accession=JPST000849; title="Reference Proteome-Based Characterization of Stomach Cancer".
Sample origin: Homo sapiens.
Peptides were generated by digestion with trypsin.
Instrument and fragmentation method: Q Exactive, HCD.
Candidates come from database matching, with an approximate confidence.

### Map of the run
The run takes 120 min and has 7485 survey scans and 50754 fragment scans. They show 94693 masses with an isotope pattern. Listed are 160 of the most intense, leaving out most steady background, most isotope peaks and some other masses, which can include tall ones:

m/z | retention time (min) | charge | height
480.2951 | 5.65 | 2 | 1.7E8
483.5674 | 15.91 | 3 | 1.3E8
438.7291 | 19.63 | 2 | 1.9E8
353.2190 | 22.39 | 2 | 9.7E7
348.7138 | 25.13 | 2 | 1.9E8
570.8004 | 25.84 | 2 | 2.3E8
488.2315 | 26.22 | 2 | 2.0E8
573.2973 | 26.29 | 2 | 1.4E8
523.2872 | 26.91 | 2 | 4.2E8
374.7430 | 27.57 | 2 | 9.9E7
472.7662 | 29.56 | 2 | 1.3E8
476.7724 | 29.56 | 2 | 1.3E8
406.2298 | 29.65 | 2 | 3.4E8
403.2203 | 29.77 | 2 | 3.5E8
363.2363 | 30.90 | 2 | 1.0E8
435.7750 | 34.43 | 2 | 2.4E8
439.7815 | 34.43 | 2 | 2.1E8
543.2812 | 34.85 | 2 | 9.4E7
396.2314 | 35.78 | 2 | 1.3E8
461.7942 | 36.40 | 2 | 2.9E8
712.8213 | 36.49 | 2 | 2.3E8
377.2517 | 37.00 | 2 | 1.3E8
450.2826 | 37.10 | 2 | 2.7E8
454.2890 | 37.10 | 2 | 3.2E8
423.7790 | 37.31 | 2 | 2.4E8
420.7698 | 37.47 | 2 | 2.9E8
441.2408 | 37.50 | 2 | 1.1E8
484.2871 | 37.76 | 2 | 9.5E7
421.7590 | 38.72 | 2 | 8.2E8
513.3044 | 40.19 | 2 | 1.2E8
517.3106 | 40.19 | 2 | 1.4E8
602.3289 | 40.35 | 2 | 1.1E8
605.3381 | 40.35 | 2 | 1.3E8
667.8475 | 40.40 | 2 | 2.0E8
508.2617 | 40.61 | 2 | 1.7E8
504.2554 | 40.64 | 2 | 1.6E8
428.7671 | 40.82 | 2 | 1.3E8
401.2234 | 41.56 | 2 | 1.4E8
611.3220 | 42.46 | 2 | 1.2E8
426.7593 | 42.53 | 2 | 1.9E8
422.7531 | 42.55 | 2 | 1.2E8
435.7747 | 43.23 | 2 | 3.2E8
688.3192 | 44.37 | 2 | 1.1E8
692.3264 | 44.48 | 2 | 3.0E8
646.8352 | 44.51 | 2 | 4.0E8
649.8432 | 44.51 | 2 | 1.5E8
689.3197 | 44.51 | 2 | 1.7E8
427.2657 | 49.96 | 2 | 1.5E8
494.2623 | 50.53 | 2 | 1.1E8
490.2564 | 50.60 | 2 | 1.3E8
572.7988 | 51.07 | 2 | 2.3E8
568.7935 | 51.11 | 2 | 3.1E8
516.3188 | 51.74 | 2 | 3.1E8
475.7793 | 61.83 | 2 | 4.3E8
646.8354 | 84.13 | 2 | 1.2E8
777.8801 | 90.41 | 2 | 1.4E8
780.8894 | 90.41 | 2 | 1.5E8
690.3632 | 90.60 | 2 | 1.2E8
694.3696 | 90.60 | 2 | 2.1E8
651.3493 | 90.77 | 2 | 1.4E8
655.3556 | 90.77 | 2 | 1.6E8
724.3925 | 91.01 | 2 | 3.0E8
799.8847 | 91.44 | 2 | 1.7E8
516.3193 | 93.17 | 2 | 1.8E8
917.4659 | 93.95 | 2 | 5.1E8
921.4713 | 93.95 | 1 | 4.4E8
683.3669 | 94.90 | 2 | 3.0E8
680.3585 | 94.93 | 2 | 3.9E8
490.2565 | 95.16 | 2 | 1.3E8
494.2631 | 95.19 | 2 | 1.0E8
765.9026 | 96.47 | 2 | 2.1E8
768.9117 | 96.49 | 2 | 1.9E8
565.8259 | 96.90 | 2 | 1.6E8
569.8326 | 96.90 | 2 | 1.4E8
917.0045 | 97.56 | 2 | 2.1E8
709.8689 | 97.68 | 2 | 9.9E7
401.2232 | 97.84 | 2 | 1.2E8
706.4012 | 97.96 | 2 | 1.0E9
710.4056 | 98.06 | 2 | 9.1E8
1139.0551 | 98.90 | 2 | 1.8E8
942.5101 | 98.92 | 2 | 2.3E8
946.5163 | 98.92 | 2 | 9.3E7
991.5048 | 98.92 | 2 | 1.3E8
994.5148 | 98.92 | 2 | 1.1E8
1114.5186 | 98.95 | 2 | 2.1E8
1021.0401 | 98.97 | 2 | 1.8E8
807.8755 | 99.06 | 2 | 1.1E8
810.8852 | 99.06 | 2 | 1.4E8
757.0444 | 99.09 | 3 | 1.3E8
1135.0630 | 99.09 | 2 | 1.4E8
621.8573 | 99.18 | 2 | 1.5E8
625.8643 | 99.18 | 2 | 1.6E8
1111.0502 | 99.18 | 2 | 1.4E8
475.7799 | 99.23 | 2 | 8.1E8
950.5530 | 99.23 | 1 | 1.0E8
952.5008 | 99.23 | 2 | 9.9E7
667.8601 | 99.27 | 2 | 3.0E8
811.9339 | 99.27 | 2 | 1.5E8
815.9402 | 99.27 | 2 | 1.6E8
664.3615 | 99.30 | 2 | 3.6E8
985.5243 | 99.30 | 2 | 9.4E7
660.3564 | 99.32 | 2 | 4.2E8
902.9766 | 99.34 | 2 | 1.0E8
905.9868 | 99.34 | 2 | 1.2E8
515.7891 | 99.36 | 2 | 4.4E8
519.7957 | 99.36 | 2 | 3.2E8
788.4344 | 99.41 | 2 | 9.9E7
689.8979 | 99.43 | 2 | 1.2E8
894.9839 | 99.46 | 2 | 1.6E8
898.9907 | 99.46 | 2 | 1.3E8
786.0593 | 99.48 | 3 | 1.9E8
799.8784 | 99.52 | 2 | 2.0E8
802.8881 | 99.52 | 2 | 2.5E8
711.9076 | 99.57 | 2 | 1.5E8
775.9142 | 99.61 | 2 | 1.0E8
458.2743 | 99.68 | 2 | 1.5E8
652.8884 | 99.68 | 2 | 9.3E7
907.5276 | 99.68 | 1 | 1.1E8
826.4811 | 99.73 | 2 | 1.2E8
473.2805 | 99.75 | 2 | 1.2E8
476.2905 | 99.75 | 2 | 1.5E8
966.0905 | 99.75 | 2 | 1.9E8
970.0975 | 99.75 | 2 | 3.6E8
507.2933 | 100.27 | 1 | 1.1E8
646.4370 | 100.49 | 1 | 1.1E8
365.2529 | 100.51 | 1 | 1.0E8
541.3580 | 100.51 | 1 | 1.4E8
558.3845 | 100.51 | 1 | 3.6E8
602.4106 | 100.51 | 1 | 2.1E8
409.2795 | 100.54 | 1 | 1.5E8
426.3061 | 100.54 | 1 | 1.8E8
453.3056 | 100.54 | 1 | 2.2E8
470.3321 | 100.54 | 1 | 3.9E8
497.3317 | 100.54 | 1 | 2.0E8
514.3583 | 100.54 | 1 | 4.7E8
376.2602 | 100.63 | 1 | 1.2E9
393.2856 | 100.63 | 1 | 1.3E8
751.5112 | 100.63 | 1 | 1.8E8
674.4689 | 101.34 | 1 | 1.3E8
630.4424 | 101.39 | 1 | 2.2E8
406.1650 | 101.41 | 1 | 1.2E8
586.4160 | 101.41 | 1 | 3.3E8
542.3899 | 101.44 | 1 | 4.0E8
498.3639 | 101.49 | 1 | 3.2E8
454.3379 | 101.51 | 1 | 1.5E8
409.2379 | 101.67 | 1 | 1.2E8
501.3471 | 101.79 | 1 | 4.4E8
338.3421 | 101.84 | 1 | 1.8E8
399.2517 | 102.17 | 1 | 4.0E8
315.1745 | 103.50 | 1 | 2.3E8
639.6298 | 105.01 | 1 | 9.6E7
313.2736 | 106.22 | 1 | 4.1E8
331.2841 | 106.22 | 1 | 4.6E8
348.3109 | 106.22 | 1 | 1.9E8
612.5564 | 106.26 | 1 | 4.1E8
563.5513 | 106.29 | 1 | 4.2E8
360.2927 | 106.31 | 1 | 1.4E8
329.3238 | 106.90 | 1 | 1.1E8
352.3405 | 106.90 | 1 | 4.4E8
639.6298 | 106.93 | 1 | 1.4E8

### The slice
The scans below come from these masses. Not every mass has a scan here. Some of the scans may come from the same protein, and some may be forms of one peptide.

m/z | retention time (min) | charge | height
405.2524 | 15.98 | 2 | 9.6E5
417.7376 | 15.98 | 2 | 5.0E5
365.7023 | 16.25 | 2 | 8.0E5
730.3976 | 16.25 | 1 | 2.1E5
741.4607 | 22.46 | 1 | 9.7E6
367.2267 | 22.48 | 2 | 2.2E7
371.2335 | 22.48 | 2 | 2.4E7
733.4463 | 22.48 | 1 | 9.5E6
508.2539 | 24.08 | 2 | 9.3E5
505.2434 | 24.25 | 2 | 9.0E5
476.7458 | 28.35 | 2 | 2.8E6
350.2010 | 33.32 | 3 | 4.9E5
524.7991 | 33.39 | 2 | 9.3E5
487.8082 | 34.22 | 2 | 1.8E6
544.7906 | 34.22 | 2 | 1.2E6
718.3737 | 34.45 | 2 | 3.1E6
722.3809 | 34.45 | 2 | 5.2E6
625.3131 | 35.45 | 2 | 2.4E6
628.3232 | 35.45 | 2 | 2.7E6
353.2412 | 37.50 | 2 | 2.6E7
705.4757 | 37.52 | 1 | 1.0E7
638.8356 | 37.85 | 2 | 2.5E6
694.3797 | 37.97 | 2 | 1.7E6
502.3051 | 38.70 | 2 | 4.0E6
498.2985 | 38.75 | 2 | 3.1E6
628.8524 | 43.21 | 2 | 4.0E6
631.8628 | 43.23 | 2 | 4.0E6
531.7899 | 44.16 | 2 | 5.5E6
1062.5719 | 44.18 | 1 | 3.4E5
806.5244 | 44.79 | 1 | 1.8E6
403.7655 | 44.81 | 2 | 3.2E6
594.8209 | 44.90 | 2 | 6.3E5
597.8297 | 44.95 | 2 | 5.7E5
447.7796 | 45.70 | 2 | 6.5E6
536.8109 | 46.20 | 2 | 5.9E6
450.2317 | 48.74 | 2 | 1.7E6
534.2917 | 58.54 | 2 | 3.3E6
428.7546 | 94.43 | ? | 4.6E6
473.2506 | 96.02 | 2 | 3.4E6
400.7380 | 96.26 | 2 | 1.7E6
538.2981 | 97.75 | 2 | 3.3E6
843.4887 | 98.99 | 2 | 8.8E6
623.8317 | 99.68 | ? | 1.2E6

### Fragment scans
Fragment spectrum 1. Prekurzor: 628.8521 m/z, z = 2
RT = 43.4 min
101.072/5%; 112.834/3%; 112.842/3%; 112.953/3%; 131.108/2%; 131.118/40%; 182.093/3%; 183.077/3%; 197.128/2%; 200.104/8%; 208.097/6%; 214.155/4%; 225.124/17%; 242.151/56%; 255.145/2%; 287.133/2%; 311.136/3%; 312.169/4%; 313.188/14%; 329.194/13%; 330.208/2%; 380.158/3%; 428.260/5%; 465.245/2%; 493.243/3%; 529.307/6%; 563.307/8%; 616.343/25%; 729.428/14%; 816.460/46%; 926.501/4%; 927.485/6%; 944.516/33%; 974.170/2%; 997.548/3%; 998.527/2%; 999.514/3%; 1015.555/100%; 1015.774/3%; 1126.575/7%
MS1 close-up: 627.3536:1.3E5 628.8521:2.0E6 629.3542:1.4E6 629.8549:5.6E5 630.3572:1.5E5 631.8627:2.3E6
Assignments:
- 1015.555: y(10)
- 242.151: b(2)
- 816.460: y(8)
- 944.516: y(9)
- 616.343: y(6)
- 225.124: b(2)-NH3
- 729.428: y(7)
- 313.188: b(3)
- 329.194: y(3)
- 200.104: internal QA
- 563.307: y(11)-H2O^2+
- 927.485: y(9)-NH3
- 529.307: y(5)
- 101.072: imm(Q)
- 428.260: y(4)
- 214.155: a(2)
- 926.501: y(9)-H2O
- 312.169: y(3)-NH3
- 997.548: y(10)-H2O
- 998.527: y(10)-NH3
- 255.145: y(2)-NH3
Peptide: LQAQSLSTVGPR [near certain]

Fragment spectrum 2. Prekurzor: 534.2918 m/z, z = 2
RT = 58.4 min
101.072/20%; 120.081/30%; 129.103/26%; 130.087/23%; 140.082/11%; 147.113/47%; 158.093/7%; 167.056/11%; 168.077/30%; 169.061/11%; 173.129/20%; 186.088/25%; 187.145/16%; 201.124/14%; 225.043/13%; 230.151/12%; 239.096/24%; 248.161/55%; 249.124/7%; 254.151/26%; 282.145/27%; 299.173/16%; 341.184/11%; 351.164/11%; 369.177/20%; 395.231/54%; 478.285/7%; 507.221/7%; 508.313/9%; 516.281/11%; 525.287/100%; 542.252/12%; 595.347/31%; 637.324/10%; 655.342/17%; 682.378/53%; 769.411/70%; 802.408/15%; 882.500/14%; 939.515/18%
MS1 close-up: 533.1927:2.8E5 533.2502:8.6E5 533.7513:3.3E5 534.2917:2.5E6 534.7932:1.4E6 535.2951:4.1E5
Assignments:
- 525.287: prec-H2O^2+
- 769.411: y(7)
- 248.161: y(2)
- 395.231: y(3)
- 682.378: y(6)
- 147.113: y(1)
- 595.347: y(5)
- 168.077: b(2)-H2O
- 120.081: imm(F)
- 282.145: b(3)-NH3
- 129.103: y(1)-H2O
- 186.088: b(2)
- 130.087: y(1)-NH3
- 101.072: a(1)
- 173.129: internal LS-CO
- 369.177: b(4)-NH3
- 939.515: y(9)
- 655.342: b(7)-H2O
- 299.173: b(3)
- 802.408: b(8)-H2O
- 201.124: internal LS
- 882.500: y(8)
- 230.151: y(2)-H2O
- 169.061: b(2)-NH3
- 508.313: y(4)
- 158.093: a(2)
- 249.124: internal FT
Peptide: QGLSSSIFTK [near certain]

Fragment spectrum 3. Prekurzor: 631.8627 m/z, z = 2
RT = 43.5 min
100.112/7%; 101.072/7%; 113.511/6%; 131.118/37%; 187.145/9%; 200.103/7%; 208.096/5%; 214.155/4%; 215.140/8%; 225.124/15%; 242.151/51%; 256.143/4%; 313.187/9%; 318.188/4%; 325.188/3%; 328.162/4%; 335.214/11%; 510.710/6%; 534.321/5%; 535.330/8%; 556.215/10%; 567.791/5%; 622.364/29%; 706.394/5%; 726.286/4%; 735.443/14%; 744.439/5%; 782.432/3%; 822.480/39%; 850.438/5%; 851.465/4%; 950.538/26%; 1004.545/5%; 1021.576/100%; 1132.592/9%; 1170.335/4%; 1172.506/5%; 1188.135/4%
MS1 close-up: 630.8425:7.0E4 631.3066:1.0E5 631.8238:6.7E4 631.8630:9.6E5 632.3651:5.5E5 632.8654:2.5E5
Relative to scan 1, the neutral mass is about 6.02 Da heavier. Shared peaks include that scan's b(2) and b(3). Moved by the same mass: that scan's y(3) to 335.214, y(5) to 535.330, y(6) to 622.364, y(7) to 735.443, y(8) to 822.480.
Assignments:
- 1021.576: y(10)
- 242.151: b(2)
- 822.480: y(8)
- 622.364: y(6)
- 950.538: y(9)
- 225.124: b(2)-NH3
- 735.443: y(7)
- 335.214: y(3)
- 313.187: b(3)
- 535.330: y(5)
- 200.103: internal QA
- 101.072: imm(Q)
- 1004.545: y(10)-NH3
- 214.155: a(2)
- 318.188: y(3)-NH3
- 328.162: internal QAQ
Peptide: LQAQSLSTVGPR[Label:13C(6)] [near certain]

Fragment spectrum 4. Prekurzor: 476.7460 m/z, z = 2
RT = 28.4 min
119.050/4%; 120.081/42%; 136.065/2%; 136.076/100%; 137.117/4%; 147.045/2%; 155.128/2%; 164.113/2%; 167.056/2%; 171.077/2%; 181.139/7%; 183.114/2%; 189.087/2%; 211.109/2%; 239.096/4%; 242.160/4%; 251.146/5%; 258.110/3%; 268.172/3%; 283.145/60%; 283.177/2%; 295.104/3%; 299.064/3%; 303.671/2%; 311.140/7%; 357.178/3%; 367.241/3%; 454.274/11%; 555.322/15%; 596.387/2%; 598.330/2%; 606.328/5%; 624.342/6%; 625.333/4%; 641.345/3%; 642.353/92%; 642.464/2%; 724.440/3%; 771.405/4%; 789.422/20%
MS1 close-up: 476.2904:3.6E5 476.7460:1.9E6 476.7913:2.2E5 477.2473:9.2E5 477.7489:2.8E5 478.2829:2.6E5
Assignments:
- 136.076: imm(Y)
- 642.353: y(6)
- 283.145: a(2)
- 120.081: imm(F)
- 555.322: y(5)
- 311.140: b(2)
- 181.139: y(1)
- 624.342: y(6)-H2O
- 251.146: y(2)-NH3
- 625.333: y(6)-NH3
- 268.172: y(2)
- 164.113: y(1)-NH3
Peptide: FYSISSSR[Label:13C(6)] [very likely]; YFSISSSR[Label:13C(6)] [long shot]
Two adjacent residues could be the other way round.

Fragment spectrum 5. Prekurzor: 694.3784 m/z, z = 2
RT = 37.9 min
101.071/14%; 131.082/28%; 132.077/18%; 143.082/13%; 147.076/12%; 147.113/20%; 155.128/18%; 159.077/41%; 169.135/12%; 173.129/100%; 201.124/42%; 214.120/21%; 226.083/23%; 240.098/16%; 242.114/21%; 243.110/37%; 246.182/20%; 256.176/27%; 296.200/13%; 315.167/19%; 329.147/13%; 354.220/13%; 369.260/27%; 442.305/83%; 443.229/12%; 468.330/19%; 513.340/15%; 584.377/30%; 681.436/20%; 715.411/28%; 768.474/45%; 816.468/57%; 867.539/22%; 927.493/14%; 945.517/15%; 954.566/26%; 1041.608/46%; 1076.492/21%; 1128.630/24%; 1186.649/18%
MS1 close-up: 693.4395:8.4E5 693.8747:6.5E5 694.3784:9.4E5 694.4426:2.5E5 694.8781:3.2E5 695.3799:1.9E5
Assignments:
- 1041.608: y(10)
- 768.474: y(7)
- 159.077: b(2)
- 131.082: a(2)
- 256.176: y(2)
- 369.260: y(3)
- 954.566: y(9)
- 1128.630: y(11)
- 867.539: y(8)
- 242.114: b(3)-H2O
- 681.436: y(6)
- 468.330: y(4)
- 155.128: y(1)
- 329.147: b(4)-H2O
Peptide: SATSSSVSNVVITK[Label:13C(6)15N(2)] [near certain]

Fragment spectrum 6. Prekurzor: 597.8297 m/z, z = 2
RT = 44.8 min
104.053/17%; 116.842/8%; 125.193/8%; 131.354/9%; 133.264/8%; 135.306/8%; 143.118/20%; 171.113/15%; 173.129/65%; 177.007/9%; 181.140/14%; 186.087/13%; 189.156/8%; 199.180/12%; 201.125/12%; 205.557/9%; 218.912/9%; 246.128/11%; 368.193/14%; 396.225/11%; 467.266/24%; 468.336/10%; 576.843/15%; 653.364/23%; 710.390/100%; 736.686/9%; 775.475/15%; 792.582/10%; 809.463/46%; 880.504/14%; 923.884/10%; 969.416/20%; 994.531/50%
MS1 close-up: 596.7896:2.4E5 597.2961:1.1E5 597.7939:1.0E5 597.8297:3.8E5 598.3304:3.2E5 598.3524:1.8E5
Assignments:
- 710.390: y(8)
- 173.129: a(2)
- 994.531: y(12)
- 809.463: y(9)
- 467.266: y(5)
- 653.364: y(7)
- 143.118: internal LG-CO
- 171.113: internal LG
- 880.504: y(10)
- 181.140: y(1)
- 368.193: b(5)-H2O
- 186.087: internal GGA
- 201.125: b(2)
- 396.225: y(4)
Peptide: SLGGAVGSVASGAR[Label:13C(6)] [near certain]

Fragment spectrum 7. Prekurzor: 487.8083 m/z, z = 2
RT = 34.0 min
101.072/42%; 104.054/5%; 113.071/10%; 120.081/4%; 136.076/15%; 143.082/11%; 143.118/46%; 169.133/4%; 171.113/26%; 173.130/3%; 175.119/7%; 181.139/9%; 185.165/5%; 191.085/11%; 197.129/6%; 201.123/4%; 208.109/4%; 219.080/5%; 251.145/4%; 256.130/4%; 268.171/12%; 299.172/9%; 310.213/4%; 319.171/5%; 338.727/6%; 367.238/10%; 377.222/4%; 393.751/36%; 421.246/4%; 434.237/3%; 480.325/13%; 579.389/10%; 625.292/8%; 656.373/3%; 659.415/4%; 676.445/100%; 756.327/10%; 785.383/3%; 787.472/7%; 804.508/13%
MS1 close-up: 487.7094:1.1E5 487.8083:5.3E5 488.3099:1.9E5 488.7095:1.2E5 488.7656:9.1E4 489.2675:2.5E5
Assignments:
- 676.445: y(6)
- 143.118: a(2)
- 101.072: imm(Q)
- 393.751: y(7)-H2O^2+
- 171.113: b(2)
- 480.325: y(4)
- 804.508: y(7)
- 268.171: y(2)
- 367.238: y(3)
- 579.389: y(5)
- 181.139: y(1)
- 299.172: b(3)
- 787.472: y(7)-NH3
- 197.129: internal PV
- 338.727: y(6)^2+
- 310.213: internal PVL
- 169.133: internal PV-CO
- 659.415: y(6)-NH3
- 251.145: y(2)-NH3
Peptide: AVQPVLVSR[Label:13C(6)] [near certain]

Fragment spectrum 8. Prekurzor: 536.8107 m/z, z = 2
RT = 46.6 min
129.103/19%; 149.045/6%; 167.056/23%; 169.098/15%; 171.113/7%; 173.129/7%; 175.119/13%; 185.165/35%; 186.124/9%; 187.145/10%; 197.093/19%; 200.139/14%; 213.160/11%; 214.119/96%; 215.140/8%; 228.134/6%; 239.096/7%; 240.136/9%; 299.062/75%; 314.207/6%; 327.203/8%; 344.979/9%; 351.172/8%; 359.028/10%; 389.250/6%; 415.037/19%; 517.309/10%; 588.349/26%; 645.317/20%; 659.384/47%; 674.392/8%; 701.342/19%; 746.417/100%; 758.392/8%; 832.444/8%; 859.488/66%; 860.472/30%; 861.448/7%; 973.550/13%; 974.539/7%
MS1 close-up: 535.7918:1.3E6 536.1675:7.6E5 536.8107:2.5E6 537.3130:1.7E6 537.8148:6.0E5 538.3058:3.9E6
Assignments:
- 746.417: y(7)
- 214.119: b(2)
- 659.384: y(6)
- 588.349: y(5)
- 197.093: b(2)-NH3
- 200.139: internal NL-CO
- 175.119: y(1)
- 973.550: y(9)
- 187.145: internal TL-CO
- 517.309: y(4)
- 186.124: a(2)
- 327.203: b(3)
- 215.140: internal TL
- 228.134: internal NL
- 389.250: y(3)
Peptide: VNLSAAQTLR [near certain]

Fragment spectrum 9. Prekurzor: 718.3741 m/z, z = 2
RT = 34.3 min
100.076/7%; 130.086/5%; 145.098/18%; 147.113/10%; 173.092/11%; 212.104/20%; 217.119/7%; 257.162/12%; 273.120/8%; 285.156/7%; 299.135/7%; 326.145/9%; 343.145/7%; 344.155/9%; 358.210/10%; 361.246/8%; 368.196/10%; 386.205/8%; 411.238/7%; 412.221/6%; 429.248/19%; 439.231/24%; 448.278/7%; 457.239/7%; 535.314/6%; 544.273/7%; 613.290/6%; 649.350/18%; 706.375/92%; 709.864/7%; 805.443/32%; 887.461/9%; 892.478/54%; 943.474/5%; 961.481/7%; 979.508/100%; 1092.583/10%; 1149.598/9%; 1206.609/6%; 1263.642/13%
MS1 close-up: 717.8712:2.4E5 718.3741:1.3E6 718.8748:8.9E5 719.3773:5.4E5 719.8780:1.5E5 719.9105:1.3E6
Assignments:
- 979.508: y(11)
- 706.375: y(8)
- 892.478: y(10)
- 805.443: y(9)
- 439.231: b(6)-H2O
- 212.104: b(3)-H2O
- 429.248: a(6)
- 649.350: y(7)
- 145.098: a(2)
- 1263.642: y(15)
- 173.092: b(2)
- 147.113: y(1)
- 1092.583: y(12)
- 326.145: b(5)-H2O
- 344.155: b(5)
- 1149.598: y(13)
- 361.246: y(3)
- 273.120: internal TGGG
- 544.273: b(7)
- 448.278: y(4)
- 457.239: b(6)
- 961.481: y(11)-H2O
- 285.156: internal GGGL
- 709.864: prec-NH3^2+
- 613.290: b(8)-H2O
- 535.314: y(5)
- 1206.609: y(14)
- 130.086: y(1)-NH3
Peptide: ATGGGLSSVGGGSSTIK [near certain]

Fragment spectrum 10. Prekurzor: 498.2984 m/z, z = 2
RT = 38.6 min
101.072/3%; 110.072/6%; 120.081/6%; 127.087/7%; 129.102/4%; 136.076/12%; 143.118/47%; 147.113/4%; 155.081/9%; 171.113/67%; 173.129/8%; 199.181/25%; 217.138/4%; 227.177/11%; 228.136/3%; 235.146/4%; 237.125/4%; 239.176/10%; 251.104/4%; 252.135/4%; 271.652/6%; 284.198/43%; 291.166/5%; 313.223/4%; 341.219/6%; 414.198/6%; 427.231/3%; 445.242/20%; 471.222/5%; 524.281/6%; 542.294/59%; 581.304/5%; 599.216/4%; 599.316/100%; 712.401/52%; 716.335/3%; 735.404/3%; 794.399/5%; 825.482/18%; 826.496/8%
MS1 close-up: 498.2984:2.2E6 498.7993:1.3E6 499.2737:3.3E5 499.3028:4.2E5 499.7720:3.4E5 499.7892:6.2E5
Assignments:
- 599.316: y(7)
- 171.113: b(2)
- 542.294: y(6)
- 712.401: y(8)
- 143.118: a(2)
- 284.198: b(3)
- 199.181: internal IL-CO
- 445.242: y(5)
- 825.482: y(9)
- 227.177: internal IL
- 155.081: internal GP
- 127.087: internal GP-CO
- 524.281: y(6)-H2O
- 271.652: y(6)^2+
- 291.166: y(3)
- 581.304: y(7)-H2O
- 147.113: y(1)
- 129.102: y(1)-H2O
- 252.135: internal GPP
- 427.231: y(5)-H2O
Peptide: AVILGPPGSGK [near certain]

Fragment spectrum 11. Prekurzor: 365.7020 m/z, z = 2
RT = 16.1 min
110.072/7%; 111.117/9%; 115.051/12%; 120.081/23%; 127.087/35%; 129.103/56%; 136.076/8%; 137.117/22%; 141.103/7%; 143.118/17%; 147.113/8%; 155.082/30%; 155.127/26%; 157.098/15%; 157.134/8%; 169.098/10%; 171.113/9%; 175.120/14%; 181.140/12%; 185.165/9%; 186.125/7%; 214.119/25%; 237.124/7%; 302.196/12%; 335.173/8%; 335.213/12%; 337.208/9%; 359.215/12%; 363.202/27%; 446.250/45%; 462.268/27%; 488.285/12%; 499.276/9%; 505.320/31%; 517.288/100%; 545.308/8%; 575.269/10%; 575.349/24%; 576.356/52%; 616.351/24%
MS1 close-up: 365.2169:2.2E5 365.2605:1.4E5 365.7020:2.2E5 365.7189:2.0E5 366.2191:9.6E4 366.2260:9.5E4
Assignments:
- 517.288: y(5)
- 446.250: y(4)
- 155.127: y(1)
- 214.119: b(3)
- 616.351: y(6)
- 120.081: imm(F)
- 137.117: y(1)-H2O
- 302.196: y(2)
- 115.051: b(2)
- 359.215: y(3)
- 499.276: y(5)-H2O
- 186.125: a(3)
Peptide: GGVASGFK[Label:13C(6)15N(2)] [near certain]

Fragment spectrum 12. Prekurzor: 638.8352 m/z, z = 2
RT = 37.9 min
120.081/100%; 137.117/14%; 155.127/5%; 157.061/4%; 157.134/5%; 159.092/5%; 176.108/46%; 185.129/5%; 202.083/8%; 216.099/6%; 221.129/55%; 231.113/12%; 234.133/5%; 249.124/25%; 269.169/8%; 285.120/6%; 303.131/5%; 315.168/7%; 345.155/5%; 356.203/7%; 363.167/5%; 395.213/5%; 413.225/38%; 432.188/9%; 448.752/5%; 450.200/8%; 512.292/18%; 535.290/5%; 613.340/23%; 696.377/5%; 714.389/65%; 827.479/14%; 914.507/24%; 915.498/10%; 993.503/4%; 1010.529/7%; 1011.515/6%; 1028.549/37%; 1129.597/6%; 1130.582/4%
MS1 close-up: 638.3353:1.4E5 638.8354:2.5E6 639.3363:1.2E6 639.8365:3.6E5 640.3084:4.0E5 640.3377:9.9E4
Assignments:
- 120.081: imm(F)
- 714.389: y(7)
- 221.129: a(2)
- 413.225: y(4)
- 1028.549: y(10)
- 249.124: b(2)
- 914.507: y(9)
- 613.340: y(6)
- 512.292: y(5)
- 827.479: y(8)
- 137.117: y(1)-H2O
- 231.113: b(2)-H2O
- 432.188: b(4)-H2O
- 202.083: internal NS
- 269.169: y(2)
- 450.200: b(4)
- 356.203: y(3)
- 315.168: internal NSL
- 1010.529: y(10)-H2O
- 285.120: internal TNS-H2O
- 1011.515: y(10)-NH3
- 1129.597: y(11)
- 216.099: internal TN
- 395.213: y(4)-H2O
- 363.167: b(3)
- 696.377: y(7)-H2O
- 448.752: y(9)-H2O^2+
- 155.127: y(1)
- 303.131: internal TNS
- 345.155: b(3)-H2O
Peptide: FTNSLTTVGSNK[Label:13C(6)15N(2)] [near certain]

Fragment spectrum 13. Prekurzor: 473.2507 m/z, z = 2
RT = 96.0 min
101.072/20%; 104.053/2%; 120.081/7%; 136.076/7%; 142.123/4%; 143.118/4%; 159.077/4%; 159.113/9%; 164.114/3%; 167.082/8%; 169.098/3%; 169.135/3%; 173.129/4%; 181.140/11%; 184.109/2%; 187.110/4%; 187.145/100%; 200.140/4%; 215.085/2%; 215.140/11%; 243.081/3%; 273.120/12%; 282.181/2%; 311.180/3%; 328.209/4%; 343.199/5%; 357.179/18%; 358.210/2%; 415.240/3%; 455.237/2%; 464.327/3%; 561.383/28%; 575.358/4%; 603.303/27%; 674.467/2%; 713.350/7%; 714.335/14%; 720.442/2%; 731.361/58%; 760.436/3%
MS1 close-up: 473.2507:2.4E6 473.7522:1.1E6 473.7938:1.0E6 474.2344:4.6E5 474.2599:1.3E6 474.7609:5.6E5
Assignments:
- 187.145: a(2)
- 731.361: y(6)
- 603.303: y(5)
- 101.072: imm(Q)
- 357.179: y(6)-H2O^2+
- 714.335: y(6)-NH3
- 215.140: b(2)
- 181.140: y(1)
- 120.081: imm(F)
- 713.350: y(6)-H2O
- 343.199: b(3)
- 328.209: y(2)
- 311.180: y(2)-NH3
- 415.240: y(3)
- 164.114: y(1)-NH3
- 455.237: y(4)-NH3
- 104.053: imm(M)
Peptide: TIQMGSFR[Label:13C(6)] [near certain]

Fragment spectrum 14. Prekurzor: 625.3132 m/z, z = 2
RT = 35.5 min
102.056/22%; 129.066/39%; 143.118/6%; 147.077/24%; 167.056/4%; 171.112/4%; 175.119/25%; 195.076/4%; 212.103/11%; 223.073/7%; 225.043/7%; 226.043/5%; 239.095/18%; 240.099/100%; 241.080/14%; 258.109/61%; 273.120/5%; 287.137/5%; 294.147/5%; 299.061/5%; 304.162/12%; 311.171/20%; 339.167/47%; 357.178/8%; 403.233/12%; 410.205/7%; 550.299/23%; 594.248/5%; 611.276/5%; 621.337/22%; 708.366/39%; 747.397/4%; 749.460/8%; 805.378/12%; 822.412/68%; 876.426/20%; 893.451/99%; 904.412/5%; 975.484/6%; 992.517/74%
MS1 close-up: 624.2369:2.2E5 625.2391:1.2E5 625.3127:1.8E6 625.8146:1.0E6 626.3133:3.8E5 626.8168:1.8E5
Assignments:
- 240.099: b(2)-H2O
- 893.451: y(8)
- 992.517: y(9)
- 822.412: y(7)
- 258.109: b(2)
- 339.167: b(3)-H2O
- 708.366: y(6)
- 175.119: y(1)
- 550.299: y(4)
- 102.056: a(1)
- 621.337: y(5)
- 876.426: y(8)-NH3
- 311.171: y(5)^2+
- 241.080: b(2)-NH3
- 403.233: y(3)
- 304.162: y(2)
- 805.378: y(7)-NH3
- 357.178: b(3)
- 410.205: b(4)-H2O
- 143.118: internal VA-CO
- 975.484: y(9)-NH3
- 287.137: y(2)-NH3
- 273.120: internal ANS
- 611.276: b(6)-H2O
- 171.112: internal VA
Peptide: EQVANSAFVER [near certain]

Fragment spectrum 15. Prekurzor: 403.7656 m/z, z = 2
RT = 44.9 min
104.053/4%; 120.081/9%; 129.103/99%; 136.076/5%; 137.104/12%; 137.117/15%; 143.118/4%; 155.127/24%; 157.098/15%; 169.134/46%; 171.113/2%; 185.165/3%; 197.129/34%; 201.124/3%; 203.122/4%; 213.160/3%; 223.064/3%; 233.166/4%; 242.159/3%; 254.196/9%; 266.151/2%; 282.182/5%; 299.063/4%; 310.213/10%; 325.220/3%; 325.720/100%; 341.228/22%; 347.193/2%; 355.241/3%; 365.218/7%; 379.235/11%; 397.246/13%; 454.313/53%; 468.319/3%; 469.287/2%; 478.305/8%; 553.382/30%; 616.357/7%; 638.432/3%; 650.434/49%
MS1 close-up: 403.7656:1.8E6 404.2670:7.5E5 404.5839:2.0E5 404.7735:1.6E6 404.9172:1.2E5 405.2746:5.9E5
Assignments:
- 325.720: y(6)^2+
- 129.103: a(2)
- 454.313: y(4)
- 650.434: y(6)
- 169.134: internal VP-CO
- 197.129: internal VP
- 553.382: y(5)
- 155.127: y(1)
- 341.228: y(3)
- 137.117: y(1)-H2O
- 157.098: b(2)
- 397.246: internal PVIS
- 310.213: internal PVI
- 254.196: y(2)
- 185.165: internal VI-CO
- 201.124: internal IS
- 213.160: internal VI
Peptide: GVPVISVK[Label:13C(6)15N(2)] [near certain]

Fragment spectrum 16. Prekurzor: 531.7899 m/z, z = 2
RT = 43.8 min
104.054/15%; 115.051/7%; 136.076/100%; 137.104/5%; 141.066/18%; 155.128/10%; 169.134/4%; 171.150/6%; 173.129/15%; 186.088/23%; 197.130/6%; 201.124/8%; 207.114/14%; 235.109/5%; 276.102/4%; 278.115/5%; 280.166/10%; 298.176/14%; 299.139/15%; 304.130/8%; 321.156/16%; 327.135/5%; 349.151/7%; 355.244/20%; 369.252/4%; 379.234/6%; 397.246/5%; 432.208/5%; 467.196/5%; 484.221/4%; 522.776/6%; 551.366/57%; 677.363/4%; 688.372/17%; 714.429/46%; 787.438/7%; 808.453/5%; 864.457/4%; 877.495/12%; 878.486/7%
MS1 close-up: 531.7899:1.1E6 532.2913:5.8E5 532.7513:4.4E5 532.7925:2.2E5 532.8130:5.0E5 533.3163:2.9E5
Assignments:
- 136.076: imm(Y)
- 551.366: y(5)
- 714.429: y(6)
- 186.088: b(3)
- 355.244: y(3)
- 321.156: a(4)
- 299.139: internal YY-CO
- 173.129: internal VT-CO
- 207.114: internal AY-CO
- 298.176: internal PVT
- 877.495: y(7)
- 155.128: y(1)
- 280.166: internal PVT-H2O
- 201.124: internal VT
- 115.051: b(2)
- 349.151: b(4)
- 197.130: internal PV
- 327.135: internal YY
- 235.109: internal AY
- 397.246: internal PVTV
- 169.134: internal PV-CO
Peptide: GGAYYPVTVK[Label:13C(6)15N(2)] [near certain]

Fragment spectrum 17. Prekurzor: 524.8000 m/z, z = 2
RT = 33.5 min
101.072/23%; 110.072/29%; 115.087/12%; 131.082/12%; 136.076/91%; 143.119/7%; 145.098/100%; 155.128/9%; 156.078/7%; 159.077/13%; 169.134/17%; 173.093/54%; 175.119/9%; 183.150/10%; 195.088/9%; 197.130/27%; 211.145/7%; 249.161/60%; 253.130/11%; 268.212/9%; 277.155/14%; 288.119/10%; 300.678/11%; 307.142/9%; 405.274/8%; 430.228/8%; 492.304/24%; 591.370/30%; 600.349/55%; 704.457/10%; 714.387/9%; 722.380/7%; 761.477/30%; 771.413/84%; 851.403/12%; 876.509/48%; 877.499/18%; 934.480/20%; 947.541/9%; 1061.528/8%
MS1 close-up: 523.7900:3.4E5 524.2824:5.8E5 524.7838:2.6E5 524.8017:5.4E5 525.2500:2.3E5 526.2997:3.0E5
Assignments:
- 145.098: a(2)
- 173.093: b(2)
- 876.509: y(8)
- 761.477: y(7)
- 591.370: y(5)
- 110.072: imm(H)
- 492.304: y(4)
- 288.119: b(3)
- 704.457: y(6)
- 155.128: y(1)
- 947.541: y(9)
- 268.212: y(2)
- 405.274: y(3)
Peptide: TADGIVSHLK[Label:13C(6)15N(2)] [near certain]

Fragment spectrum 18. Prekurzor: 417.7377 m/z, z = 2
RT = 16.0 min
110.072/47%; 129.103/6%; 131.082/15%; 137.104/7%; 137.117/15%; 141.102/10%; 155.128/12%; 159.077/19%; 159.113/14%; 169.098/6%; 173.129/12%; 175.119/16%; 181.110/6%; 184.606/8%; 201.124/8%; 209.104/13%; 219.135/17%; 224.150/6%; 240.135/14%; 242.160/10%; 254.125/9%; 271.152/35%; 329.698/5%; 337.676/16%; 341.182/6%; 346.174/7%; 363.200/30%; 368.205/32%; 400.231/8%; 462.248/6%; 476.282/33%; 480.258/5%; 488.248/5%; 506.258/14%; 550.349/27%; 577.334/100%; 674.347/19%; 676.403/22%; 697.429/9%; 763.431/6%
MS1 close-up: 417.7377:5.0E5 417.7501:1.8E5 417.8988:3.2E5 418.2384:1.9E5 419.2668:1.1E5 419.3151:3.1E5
Assignments:
- 577.334: y(5)
- 476.282: y(4)
- 363.200: y(3)
- 676.403: y(6)
- 159.077: b(2)
- 175.119: y(1)
- 131.082: a(2)
- 240.135: b(3)-H2O
- 173.129: internal VT-CO
- 201.124: internal VT
- 346.174: y(3)-NH3
- 763.431: y(7)
- 341.182: b(4)-H2O
- 329.698: y(6)-H2O^2+
Peptide: ASVTITSR [near certain]

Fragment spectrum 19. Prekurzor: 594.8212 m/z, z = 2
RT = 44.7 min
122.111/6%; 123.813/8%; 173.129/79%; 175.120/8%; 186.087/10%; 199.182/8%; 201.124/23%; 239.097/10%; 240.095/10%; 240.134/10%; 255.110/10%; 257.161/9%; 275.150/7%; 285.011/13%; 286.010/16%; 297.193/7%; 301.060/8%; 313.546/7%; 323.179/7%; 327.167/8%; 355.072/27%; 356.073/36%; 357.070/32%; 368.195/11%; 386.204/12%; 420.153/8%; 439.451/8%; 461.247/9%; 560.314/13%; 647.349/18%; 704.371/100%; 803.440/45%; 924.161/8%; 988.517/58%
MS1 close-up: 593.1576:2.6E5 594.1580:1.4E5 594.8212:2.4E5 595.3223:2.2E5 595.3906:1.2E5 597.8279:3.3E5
Relative to scan 6, the neutral mass is about 6.02 Da lighter. The peaks in common include scan 6's b(2). Moved by the same mass: that scan's y(1) to 175.120, y(5) to 461.247, y(7) to 647.349, y(8) to 704.371, y(9) to 803.440.
Assignments:
- 704.371: y(8)
- 173.129: a(2)
- 988.517: y(12)
- 803.440: y(9)
- 201.124: b(2)
- 647.349: y(7)
- 560.314: y(6)
- 386.204: b(5)
- 368.195: b(5)-H2O
- 186.087: internal GGA
- 240.134: b(3)-H2O
- 461.247: y(5)
- 175.120: y(1)
Peptide: SLGGAVGSVASGAR [near certain]

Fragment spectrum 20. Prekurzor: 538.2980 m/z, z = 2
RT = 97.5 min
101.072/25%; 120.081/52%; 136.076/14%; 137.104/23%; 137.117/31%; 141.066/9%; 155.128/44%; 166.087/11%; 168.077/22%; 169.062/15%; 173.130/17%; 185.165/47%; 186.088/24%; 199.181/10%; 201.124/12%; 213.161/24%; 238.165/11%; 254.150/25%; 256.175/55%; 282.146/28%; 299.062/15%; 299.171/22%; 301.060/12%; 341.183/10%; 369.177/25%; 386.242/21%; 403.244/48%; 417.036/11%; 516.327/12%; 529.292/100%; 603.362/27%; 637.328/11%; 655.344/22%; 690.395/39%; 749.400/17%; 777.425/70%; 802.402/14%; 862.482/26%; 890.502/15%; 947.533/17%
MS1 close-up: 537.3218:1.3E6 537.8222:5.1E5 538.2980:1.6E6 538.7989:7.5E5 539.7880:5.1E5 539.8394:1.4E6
Against scan 2, this peptide measures about 8.01 Da heavier. Shared peaks include that scan's b(2) and b(3). Shifted by that mass: scan 2's y(1) to 155.128, y(2) to 256.175, y(3) to 403.244, y(4) to 516.327, y(5) to 603.362.
Assignments:
- 529.292: prec-H2O^2+
- 777.425: y(7)
- 256.175: y(2)
- 120.081: imm(F)
- 403.244: y(3)
- 155.128: y(1)
- 690.395: y(6)
- 137.117: y(1)-H2O
- 282.146: b(3)-NH3
- 603.362: y(5)
- 101.072: a(1)
- 369.177: b(4)-NH3
- 186.088: b(2)
- 168.077: b(2)-H2O
- 299.171: b(3)
- 655.344: b(7)-H2O
- 947.533: y(9)
- 173.130: internal LS-CO
- 169.062: b(2)-NH3
- 890.502: y(8)
- 201.124: internal LS
- 516.327: y(4)
- 238.165: y(2)-H2O
Peptide: QGLSSSIFTK[Label:13C(6)15N(2)] [near certain]

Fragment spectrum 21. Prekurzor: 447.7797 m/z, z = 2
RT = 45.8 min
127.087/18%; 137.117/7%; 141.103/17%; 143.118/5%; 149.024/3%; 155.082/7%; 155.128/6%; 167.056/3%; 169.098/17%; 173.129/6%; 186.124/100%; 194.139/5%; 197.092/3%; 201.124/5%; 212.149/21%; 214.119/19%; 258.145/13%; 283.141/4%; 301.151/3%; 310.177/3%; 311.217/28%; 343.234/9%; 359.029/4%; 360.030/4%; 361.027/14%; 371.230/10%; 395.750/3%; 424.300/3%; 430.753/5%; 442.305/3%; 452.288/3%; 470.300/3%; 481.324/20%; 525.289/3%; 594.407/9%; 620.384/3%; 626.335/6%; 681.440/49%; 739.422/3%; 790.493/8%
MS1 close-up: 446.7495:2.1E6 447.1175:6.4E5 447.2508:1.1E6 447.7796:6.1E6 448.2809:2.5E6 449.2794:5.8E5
Assignments:
- 186.124: a(2)
- 681.440: y(7)
- 311.217: y(3)
- 212.149: y(2)
- 481.324: y(5)
- 214.119: b(2)
- 258.145: internal SIG
- 371.230: internal SIGI
- 594.407: y(6)
- 137.117: y(1)-H2O
- 173.129: internal SI-CO
- 155.128: y(1)
- 201.124: internal SI
- 194.139: y(2)-H2O
- 283.141: b(3)-H2O
- 424.300: y(4)
- 301.151: b(3)
- 197.092: b(2)-NH3
Peptide: NVSIGIVGK[Label:13C(6)15N(2)] [near certain]

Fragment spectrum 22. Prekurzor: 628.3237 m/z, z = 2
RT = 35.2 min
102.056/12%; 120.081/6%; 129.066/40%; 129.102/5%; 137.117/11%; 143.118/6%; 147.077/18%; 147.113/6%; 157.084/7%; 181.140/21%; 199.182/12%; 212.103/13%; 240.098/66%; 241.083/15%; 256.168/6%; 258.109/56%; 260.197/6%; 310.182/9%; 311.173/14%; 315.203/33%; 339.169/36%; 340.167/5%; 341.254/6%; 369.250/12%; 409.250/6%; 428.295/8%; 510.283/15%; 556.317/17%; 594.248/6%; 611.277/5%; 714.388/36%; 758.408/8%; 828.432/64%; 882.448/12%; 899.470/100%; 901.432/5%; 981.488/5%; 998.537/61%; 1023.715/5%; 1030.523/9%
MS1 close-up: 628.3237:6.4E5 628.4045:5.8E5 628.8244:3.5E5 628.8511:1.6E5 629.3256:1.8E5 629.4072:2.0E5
Compared with scan 14, the neutral mass is about 6.02 Da heavier. Shared peaks include scan 14's b(2). Shifted by that mass: scan 14's y(1) to 181.140, y(2) to 310.182, y(3) to 409.250, y(4) to 556.317, y(6) to 714.388.
Assignments:
- 899.470: y(8)
- 240.098: b(2)-H2O
- 828.432: y(7)
- 998.537: y(9)
- 258.109: b(2)
- 339.169: b(3)-H2O
- 714.388: y(6)
- 181.140: y(1)
- 556.317: y(4)
- 241.083: b(2)-NH3
- 102.056: a(1)
- 882.448: y(8)-NH3
- 310.182: y(2)
- 120.081: imm(F)
- 409.250: y(3)
- 611.277: b(6)-H2O
Peptide: EQVANSAFVER[Label:13C(6)] [near certain]

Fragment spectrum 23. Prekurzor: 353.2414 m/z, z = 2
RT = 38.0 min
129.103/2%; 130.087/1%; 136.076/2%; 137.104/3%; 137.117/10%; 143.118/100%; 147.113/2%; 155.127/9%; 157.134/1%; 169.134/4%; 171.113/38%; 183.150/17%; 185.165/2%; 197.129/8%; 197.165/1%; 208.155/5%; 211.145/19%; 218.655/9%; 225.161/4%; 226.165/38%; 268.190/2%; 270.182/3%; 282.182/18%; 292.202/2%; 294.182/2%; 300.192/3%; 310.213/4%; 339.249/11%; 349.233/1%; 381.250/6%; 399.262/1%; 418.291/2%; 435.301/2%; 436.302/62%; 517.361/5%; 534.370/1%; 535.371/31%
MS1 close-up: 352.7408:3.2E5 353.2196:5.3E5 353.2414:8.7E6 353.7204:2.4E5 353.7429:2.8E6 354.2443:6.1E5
Assignments:
- 143.118: a(2)
- 436.302: y(4)
- 226.165: y(2)
- 171.113: b(2)
- 535.371: y(5)
- 211.145: internal PL
- 282.182: internal PLA
- 183.150: internal PL-CO
- 339.249: y(3)
- 137.117: y(1)-H2O
- 155.127: y(1)
- 218.655: y(4)^2+
- 197.129: internal VP
- 381.250: internal VPLA
- 208.155: y(2)-H2O
- 169.134: internal VP-CO
- 310.213: internal IVP
- 270.182: b(3)
- 418.291: y(4)-H2O
- 268.190: y(5)^2+
Peptide: GIVPLAK[Label:13C(6)15N(2)] [near certain]

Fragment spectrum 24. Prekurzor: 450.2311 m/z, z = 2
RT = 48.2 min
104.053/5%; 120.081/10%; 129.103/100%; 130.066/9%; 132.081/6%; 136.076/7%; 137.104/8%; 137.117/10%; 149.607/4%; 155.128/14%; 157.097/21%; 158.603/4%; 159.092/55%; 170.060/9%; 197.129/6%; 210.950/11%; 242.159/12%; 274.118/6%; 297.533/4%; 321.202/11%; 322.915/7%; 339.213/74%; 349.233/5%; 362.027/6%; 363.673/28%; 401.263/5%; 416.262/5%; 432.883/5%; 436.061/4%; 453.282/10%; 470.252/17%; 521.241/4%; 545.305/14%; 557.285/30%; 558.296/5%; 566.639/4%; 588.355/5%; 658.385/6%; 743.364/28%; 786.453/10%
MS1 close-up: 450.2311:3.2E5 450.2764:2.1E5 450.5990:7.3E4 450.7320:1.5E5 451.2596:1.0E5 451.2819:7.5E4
Assignments:
- 129.103: a(2)
- 339.213: y(3)
- 159.092: imm(W)
- 557.285: y(5)
- 363.673: y(6)-NH3^2+
- 743.364: y(6)
- 157.097: b(2)
- 470.252: y(4)
- 155.128: y(1)
- 242.159: y(2)
- 321.202: y(3)-H2O
- 137.117: y(1)-H2O
- 274.118: internal WS
- 104.053: imm(M)
Peptide: GVWSMPSK[Label:13C(6)15N(2)] [near certain]

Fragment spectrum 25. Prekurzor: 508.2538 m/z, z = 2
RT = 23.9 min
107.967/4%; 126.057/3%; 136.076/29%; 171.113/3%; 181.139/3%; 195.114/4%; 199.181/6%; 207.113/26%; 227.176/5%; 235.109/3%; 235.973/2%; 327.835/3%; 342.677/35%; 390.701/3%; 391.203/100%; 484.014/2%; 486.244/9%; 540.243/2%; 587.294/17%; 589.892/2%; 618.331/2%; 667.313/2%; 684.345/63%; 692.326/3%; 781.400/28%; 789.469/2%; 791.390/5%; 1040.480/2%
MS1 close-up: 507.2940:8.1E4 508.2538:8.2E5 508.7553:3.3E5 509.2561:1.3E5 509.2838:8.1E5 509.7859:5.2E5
Assignments:
- 391.203: y(7)^2+
- 684.345: y(6)
- 342.677: y(6)^2+
- 136.076: imm(Y)
- 781.400: y(7)
- 207.113: a(2)
- 587.294: y(5)
- 486.244: y(4)
- 195.114: internal PP
- 235.109: b(2)
- 181.139: y(1)
- 667.313: y(6)-NH3
Peptide: AYPPTSMSR[Label:13C(6)] [near certain]

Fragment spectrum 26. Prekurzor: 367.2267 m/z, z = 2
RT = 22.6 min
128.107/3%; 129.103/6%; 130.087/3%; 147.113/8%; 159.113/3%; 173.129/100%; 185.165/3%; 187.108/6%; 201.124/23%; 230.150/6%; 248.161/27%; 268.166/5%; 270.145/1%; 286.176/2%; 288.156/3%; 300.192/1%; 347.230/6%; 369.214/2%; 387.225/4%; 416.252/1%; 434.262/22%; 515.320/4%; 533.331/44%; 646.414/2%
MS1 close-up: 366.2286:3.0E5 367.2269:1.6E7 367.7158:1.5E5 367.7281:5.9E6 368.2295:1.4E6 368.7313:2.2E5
Assignments:
- 173.129: a(2)
- 533.331: y(5)
- 248.161: y(2)
- 201.124: b(2)
- 434.262: y(4)
- 147.113: y(1)
- 347.230: y(3)
- 129.103: y(1)-H2O
- 187.108: internal VS
- 230.150: y(2)-H2O
- 268.166: internal VSV-H2O
- 387.225: b(4)
- 515.320: y(5)-H2O
- 159.113: internal VS-CO
- 130.087: y(1)-NH3
- 288.156: internal SVT
- 369.214: b(4)-H2O
- 646.414: y(6)
- 286.176: internal VSV
- 416.252: y(4)-H2O
- 270.145: internal SVT-H2O
- 300.192: b(3)
Peptide: SLVSVTK [near certain]

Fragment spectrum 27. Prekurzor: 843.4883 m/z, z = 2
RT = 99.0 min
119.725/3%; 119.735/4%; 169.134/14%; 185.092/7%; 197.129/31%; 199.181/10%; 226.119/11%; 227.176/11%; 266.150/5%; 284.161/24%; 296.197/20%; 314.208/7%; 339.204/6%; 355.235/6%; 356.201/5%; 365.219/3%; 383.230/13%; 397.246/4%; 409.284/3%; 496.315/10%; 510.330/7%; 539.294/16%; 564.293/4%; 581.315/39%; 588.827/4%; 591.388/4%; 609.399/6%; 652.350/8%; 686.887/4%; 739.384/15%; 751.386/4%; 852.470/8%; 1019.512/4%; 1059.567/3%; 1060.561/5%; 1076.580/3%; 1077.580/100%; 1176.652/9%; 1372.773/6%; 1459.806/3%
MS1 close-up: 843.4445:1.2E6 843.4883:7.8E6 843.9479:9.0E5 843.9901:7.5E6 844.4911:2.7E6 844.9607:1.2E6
Assignments:
- 1077.580: y(10)
- 581.315: y(5)
- 197.129: internal PV
- 284.161: internal SPV
- 296.197: b(3)-H2O
- 539.294: y(10)^2+
- 739.384: y(7)
- 169.134: internal PV-CO
- 383.230: internal SPVV
- 226.119: internal PQ
- 227.176: b(2)
- 199.181: a(2)
- 1176.652: y(11)
- 652.350: y(6)
- 852.470: y(8)
- 185.092: internal SP
- 314.208: b(3)
- 510.330: b(5)
- 609.399: b(6)
- 339.204: internal PQI
- 1372.773: y(13)
- 266.150: internal SPV-H2O
- 1060.561: y(10)-NH3
- 356.201: y(3)
- 686.887: y(13)^2+
- 591.388: b(6)-H2O
- 564.293: y(5)-NH3
- 397.246: internal LSPV
- 588.827: y(11)^2+
- 1459.806: y(14)
- 1059.567: y(10)-H2O
Peptide: LLSPVVPQISAPQSNK[Label:13C(6)15N(2)] [near certain]

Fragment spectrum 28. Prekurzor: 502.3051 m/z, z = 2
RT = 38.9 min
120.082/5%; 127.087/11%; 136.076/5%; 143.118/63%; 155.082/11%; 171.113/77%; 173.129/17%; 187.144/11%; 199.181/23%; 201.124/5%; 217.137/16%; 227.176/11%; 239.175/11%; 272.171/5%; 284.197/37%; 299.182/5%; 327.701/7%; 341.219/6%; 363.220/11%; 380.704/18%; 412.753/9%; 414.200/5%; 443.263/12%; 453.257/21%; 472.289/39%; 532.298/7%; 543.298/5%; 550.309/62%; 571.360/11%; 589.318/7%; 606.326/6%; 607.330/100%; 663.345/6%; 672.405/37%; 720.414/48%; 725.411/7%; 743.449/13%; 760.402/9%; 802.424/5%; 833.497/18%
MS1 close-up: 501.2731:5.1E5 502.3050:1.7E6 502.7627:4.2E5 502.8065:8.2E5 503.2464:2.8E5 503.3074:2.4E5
Relative to scan 10, this peptide measures about 8.01 Da heavier. Recurring here: scan 10's b(2) and b(3). Shifted by that mass: that scan's y(3) to 299.182, y(5) to 453.257, y(6) to 550.309, y(7) to 607.330, y(8) to 720.414.
Assignments:
- 607.330: y(7)
- 171.113: b(2)
- 143.118: a(2)
- 550.309: y(6)
- 720.414: y(8)
- 284.197: b(3)
- 199.181: internal IL-CO
- 453.257: y(5)
- 833.497: y(9)
- 227.176: internal IL
- 127.087: internal GP-CO
- 155.082: internal GP
- 532.298: y(6)-H2O
- 589.318: y(7)-H2O
- 299.182: y(3)
Peptide: AVILGPPGSGK[Label:13C(6)15N(2)] [near certain]

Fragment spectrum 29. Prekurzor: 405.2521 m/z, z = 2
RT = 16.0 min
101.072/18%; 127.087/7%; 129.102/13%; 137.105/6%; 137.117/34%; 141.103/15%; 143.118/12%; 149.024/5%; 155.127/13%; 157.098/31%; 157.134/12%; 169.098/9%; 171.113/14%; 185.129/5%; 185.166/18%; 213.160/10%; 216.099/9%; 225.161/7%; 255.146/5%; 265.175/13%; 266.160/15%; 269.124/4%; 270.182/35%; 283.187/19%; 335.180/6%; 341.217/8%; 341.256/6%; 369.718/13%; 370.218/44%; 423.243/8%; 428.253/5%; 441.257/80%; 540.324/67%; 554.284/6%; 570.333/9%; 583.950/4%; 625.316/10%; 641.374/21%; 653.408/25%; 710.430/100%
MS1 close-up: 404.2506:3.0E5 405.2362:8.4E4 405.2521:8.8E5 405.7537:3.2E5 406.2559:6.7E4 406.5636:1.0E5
Assignments:
- 710.430: y(7)
- 441.257: y(4)
- 540.324: y(5)
- 370.218: y(3)
- 270.182: b(3)
- 137.117: y(1)-H2O
- 157.098: b(2)
- 653.408: y(6)
- 283.187: y(2)
- 185.166: internal LV-CO
- 101.072: imm(Q)
- 266.160: y(2)-NH3
- 171.113: internal GL
- 129.102: a(2)
- 265.175: y(2)-H2O
- 155.127: y(1)
- 143.118: internal GL-CO
- 213.160: internal LV
- 216.099: internal SQ
- 423.243: y(4)-H2O
- 341.217: internal GLVA
Peptide: VGLVASQK[Label:13C(6)15N(2)] [near certain]

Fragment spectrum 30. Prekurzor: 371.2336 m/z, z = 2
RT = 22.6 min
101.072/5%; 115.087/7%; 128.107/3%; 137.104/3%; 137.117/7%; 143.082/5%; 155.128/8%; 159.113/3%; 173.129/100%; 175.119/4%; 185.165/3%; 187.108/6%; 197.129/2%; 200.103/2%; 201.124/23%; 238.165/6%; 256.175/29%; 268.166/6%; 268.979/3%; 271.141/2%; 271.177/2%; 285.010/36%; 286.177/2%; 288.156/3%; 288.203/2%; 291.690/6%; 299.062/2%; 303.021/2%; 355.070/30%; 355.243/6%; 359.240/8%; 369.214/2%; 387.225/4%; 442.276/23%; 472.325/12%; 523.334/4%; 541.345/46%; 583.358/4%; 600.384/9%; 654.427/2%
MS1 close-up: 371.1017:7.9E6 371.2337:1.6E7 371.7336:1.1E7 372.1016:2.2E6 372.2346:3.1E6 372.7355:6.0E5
Compared with scan 26, this peptide measures about 8.01 Da heavier. Recurring here: that scan's b(2) and b(4). Moved by the same mass: that scan's y(1) to 155.128, y(2) to 256.175, y(3) to 355.243, y(4) to 442.276, y(5) to 541.345.
Assignments:
- 173.129: a(2)
- 541.345: y(5)
- 256.175: y(2)
- 442.276: y(4)
- 201.124: b(2)
- 155.128: y(1)
- 137.117: y(1)-H2O
- 355.243: y(3)
- 238.165: y(2)-H2O
- 187.108: internal VS
- 268.166: internal VSV-H2O
- 523.334: y(5)-H2O
- 387.225: b(4)
- 159.113: internal VS-CO
- 288.156: internal SVT
- 369.214: b(4)-H2O
- 654.427: y(6)
- 286.177: internal VSV
- 271.177: y(5)^2+
Peptide: SLVSVTK[Label:13C(6)15N(2)] [near certain]

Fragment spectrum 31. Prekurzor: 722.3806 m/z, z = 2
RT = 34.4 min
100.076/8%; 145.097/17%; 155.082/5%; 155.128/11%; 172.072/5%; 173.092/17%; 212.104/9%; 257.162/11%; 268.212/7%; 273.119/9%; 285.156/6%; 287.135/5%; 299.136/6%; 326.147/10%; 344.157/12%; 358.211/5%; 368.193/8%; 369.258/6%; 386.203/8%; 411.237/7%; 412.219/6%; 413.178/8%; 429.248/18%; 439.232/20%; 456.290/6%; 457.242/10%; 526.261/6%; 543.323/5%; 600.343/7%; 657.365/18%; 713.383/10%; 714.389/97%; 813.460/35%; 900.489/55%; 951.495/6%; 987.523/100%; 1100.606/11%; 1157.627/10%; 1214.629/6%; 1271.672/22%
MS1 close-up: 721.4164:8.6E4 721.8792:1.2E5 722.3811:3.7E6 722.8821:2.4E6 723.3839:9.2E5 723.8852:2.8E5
Relative to scan 9, the neutral mass is about 8.01 Da heavier. Recurring here: that scan's b(2), b(5) and b(6). Moved by the same mass: scan 9's y(1) to 155.128, y(3) to 369.258, y(4) to 456.290, y(5) to 543.323, y(7) to 657.365.
Assignments:
- 987.523: y(11)
- 714.389: y(8)
- 900.489: y(10)
- 813.460: y(9)
- 1271.672: y(15)
- 439.232: b(6)-H2O
- 429.248: a(6)
- 657.365: y(7)
- 173.092: b(2)
- 145.097: a(2)
- 344.157: b(5)
- 1100.606: y(12)
- 155.128: y(1)
- 326.147: b(5)-H2O
- 1157.627: y(13)
- 457.242: b(6)
- 713.383: prec-H2O^2+
- 212.104: b(3)-H2O
- 273.119: internal TGGG
- 600.343: y(6)
- 268.212: y(2)
- 456.290: y(4)
- 369.258: y(3)
- 526.261: b(7)-H2O
- 285.156: internal GGGL
- 543.323: y(5)
- 287.135: b(4)
- 172.072: internal GGG
- 155.082: b(2)-H2O
Peptide: ATGGGLSSVGGGSSTIK[Label:13C(6)15N(2)] [near certain]

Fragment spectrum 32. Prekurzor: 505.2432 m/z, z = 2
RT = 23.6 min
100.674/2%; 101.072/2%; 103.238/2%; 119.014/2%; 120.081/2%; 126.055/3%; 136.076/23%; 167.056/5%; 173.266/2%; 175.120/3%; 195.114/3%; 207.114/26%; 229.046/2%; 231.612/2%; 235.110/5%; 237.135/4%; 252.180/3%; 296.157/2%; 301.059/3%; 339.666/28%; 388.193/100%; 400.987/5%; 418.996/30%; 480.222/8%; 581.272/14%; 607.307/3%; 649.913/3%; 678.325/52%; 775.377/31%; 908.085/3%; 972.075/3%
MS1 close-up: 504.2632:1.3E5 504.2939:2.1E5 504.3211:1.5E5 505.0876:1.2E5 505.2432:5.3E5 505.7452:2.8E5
Against scan 25, this peptide measures about 6.02 Da lighter. The peaks in common include that scan's b(2). Shifted by that mass, divided by the ion's charge: that scan's y(1) to 175.120, y(4) to 480.222, y(5) to 581.272, y(6) to 678.325, y(6)^2+ to 339.666.
Assignments:
- 388.193: y(7)^2+
- 678.325: y(6)
- 775.377: y(7)
- 339.666: y(6)^2+
- 207.114: a(2)
- 136.076: imm(Y)
- 581.272: y(5)
- 480.222: y(4)
- 235.110: b(2)
- 195.114: internal PP
- 175.120: y(1)
- 231.612: y(4)-H2O^2+
Peptide: AYPPTSMSR [near certain]

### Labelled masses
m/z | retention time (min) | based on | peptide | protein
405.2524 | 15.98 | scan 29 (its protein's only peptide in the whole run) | VGLVASQK[Label:13C(6)15N(2)] | GBA1 (rests on one peptide)
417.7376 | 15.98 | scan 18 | ASVTITSR | DBT
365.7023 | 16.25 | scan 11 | GGVASGFK[Label:13C(6)15N(2)] | GSN
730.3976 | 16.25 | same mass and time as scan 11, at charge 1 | GGVASGFK[Label:13C(6)15N(2)] | GSN
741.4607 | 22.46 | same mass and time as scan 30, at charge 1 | SLVSVTK[Label:13C(6)15N(2)] | HSP90AB1 (or a close relative)
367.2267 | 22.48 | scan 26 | SLVSVTK | HSP90AB1 (or a close relative)
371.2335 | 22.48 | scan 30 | SLVSVTK[Label:13C(6)15N(2)] | HSP90AB1 (or a close relative)
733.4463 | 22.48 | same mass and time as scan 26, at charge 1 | SLVSVTK | HSP90AB1 (or a close relative)
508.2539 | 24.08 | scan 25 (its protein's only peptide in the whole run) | AYPPTSMSR[Label:13C(6)] | NAXE (rests on one peptide)
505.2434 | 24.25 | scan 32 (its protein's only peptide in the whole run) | AYPPTSMSR | NAXE (rests on one peptide)
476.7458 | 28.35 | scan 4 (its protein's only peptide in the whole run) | FYSISSSR[Label:13C(6)] | NOS2 (rests on one peptide)
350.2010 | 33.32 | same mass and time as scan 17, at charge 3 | TADGIVSHLK[Label:13C(6)15N(2)] | PDIA3
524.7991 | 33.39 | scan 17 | TADGIVSHLK[Label:13C(6)15N(2)] | PDIA3
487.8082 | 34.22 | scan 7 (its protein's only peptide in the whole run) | AVQPVLVSR[Label:13C(6)] | LPCAT2 (rests on one peptide)
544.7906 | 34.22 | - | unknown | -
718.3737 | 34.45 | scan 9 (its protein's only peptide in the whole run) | ATGGGLSSVGGGSSTIK | KRT6B (or a close relative), a contaminant (rests on one peptide)
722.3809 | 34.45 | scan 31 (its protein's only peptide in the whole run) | ATGGGLSSVGGGSSTIK[Label:13C(6)15N(2)] | KRT6B (or a close relative), a contaminant (rests on one peptide)
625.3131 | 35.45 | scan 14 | EQVANSAFVER | HSP90AB1 (or a close relative)
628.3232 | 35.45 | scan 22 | EQVANSAFVER[Label:13C(6)] | HSP90AB1 (or a close relative)
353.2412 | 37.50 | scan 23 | GIVPLAK[Label:13C(6)15N(2)] | PDIA3 (or a close relative)
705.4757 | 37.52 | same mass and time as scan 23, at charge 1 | GIVPLAK[Label:13C(6)15N(2)] | PDIA3 (or a close relative)
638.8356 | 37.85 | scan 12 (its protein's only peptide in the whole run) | FTNSLTTVGSNK[Label:13C(6)15N(2)] | FAM114A1 (rests on one peptide)
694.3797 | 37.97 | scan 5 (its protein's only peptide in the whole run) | SATSSSVSNVVITK[Label:13C(6)15N(2)] | EPS15 (rests on one peptide)
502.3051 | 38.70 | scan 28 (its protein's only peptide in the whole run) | AVILGPPGSGK[Label:13C(6)15N(2)] | AK4 (rests on one peptide)
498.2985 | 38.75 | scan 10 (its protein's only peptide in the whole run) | AVILGPPGSGK | AK4 (rests on one peptide)
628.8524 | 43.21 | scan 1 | LQAQSLSTVGPR | SART1
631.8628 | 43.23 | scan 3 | LQAQSLSTVGPR[Label:13C(6)] | SART1
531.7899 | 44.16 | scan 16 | GGAYYPVTVK[Label:13C(6)15N(2)] | MCCC2
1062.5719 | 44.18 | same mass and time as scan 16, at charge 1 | GGAYYPVTVK[Label:13C(6)15N(2)] | MCCC2
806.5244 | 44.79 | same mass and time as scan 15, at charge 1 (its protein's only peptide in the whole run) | GVPVISVK[Label:13C(6)15N(2)] | SAFB (rests on one peptide)
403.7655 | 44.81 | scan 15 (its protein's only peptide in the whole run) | GVPVISVK[Label:13C(6)15N(2)] | SAFB (rests on one peptide)
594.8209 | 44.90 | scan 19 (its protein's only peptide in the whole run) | SLGGAVGSVASGAR | ZNRF2 (rests on one peptide)
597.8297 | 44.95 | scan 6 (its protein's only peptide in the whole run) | SLGGAVGSVASGAR[Label:13C(6)] | ZNRF2 (rests on one peptide)
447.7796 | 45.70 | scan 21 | NVSIGIVGK[Label:13C(6)15N(2)] | PSMA1
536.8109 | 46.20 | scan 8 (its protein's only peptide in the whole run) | VNLSAAQTLR | PDCD10 (rests on one peptide)
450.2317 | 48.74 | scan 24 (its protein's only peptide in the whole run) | GVWSMPSK[Label:13C(6)15N(2)] | ABHD10 (rests on one peptide)
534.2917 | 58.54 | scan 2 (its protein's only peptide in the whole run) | QGLSSSIFTK | ALDH7A1 (rests on one peptide)
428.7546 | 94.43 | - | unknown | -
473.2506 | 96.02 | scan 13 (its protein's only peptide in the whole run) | TIQMGSFR[Label:13C(6)] | CNPY2 (rests on one peptide)
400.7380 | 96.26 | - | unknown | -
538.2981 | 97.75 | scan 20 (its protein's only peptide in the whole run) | QGLSSSIFTK[Label:13C(6)15N(2)] | ALDH7A1 (rests on one peptide)
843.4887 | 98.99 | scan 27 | LLSPVVPQISAPQSNK[Label:13C(6)15N(2)] | NUP93
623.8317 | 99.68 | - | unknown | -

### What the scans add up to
- Scans 14, 22, 26 and 30: 2 peptides of Heat shock protein HSP 90-beta (HSP90AB1, P08238). These scans cover residues 492-502 and 532-538 of its 724 residues. Each could also come from a close relative.
- Scans 17 and 23: 2 peptides of Protein disulfide-isomerase A3 (PDIA3, P30101). These scans cover residues 76-82 and 120-129 of its 505 residues. 1 of the peptides could also come from a close relative.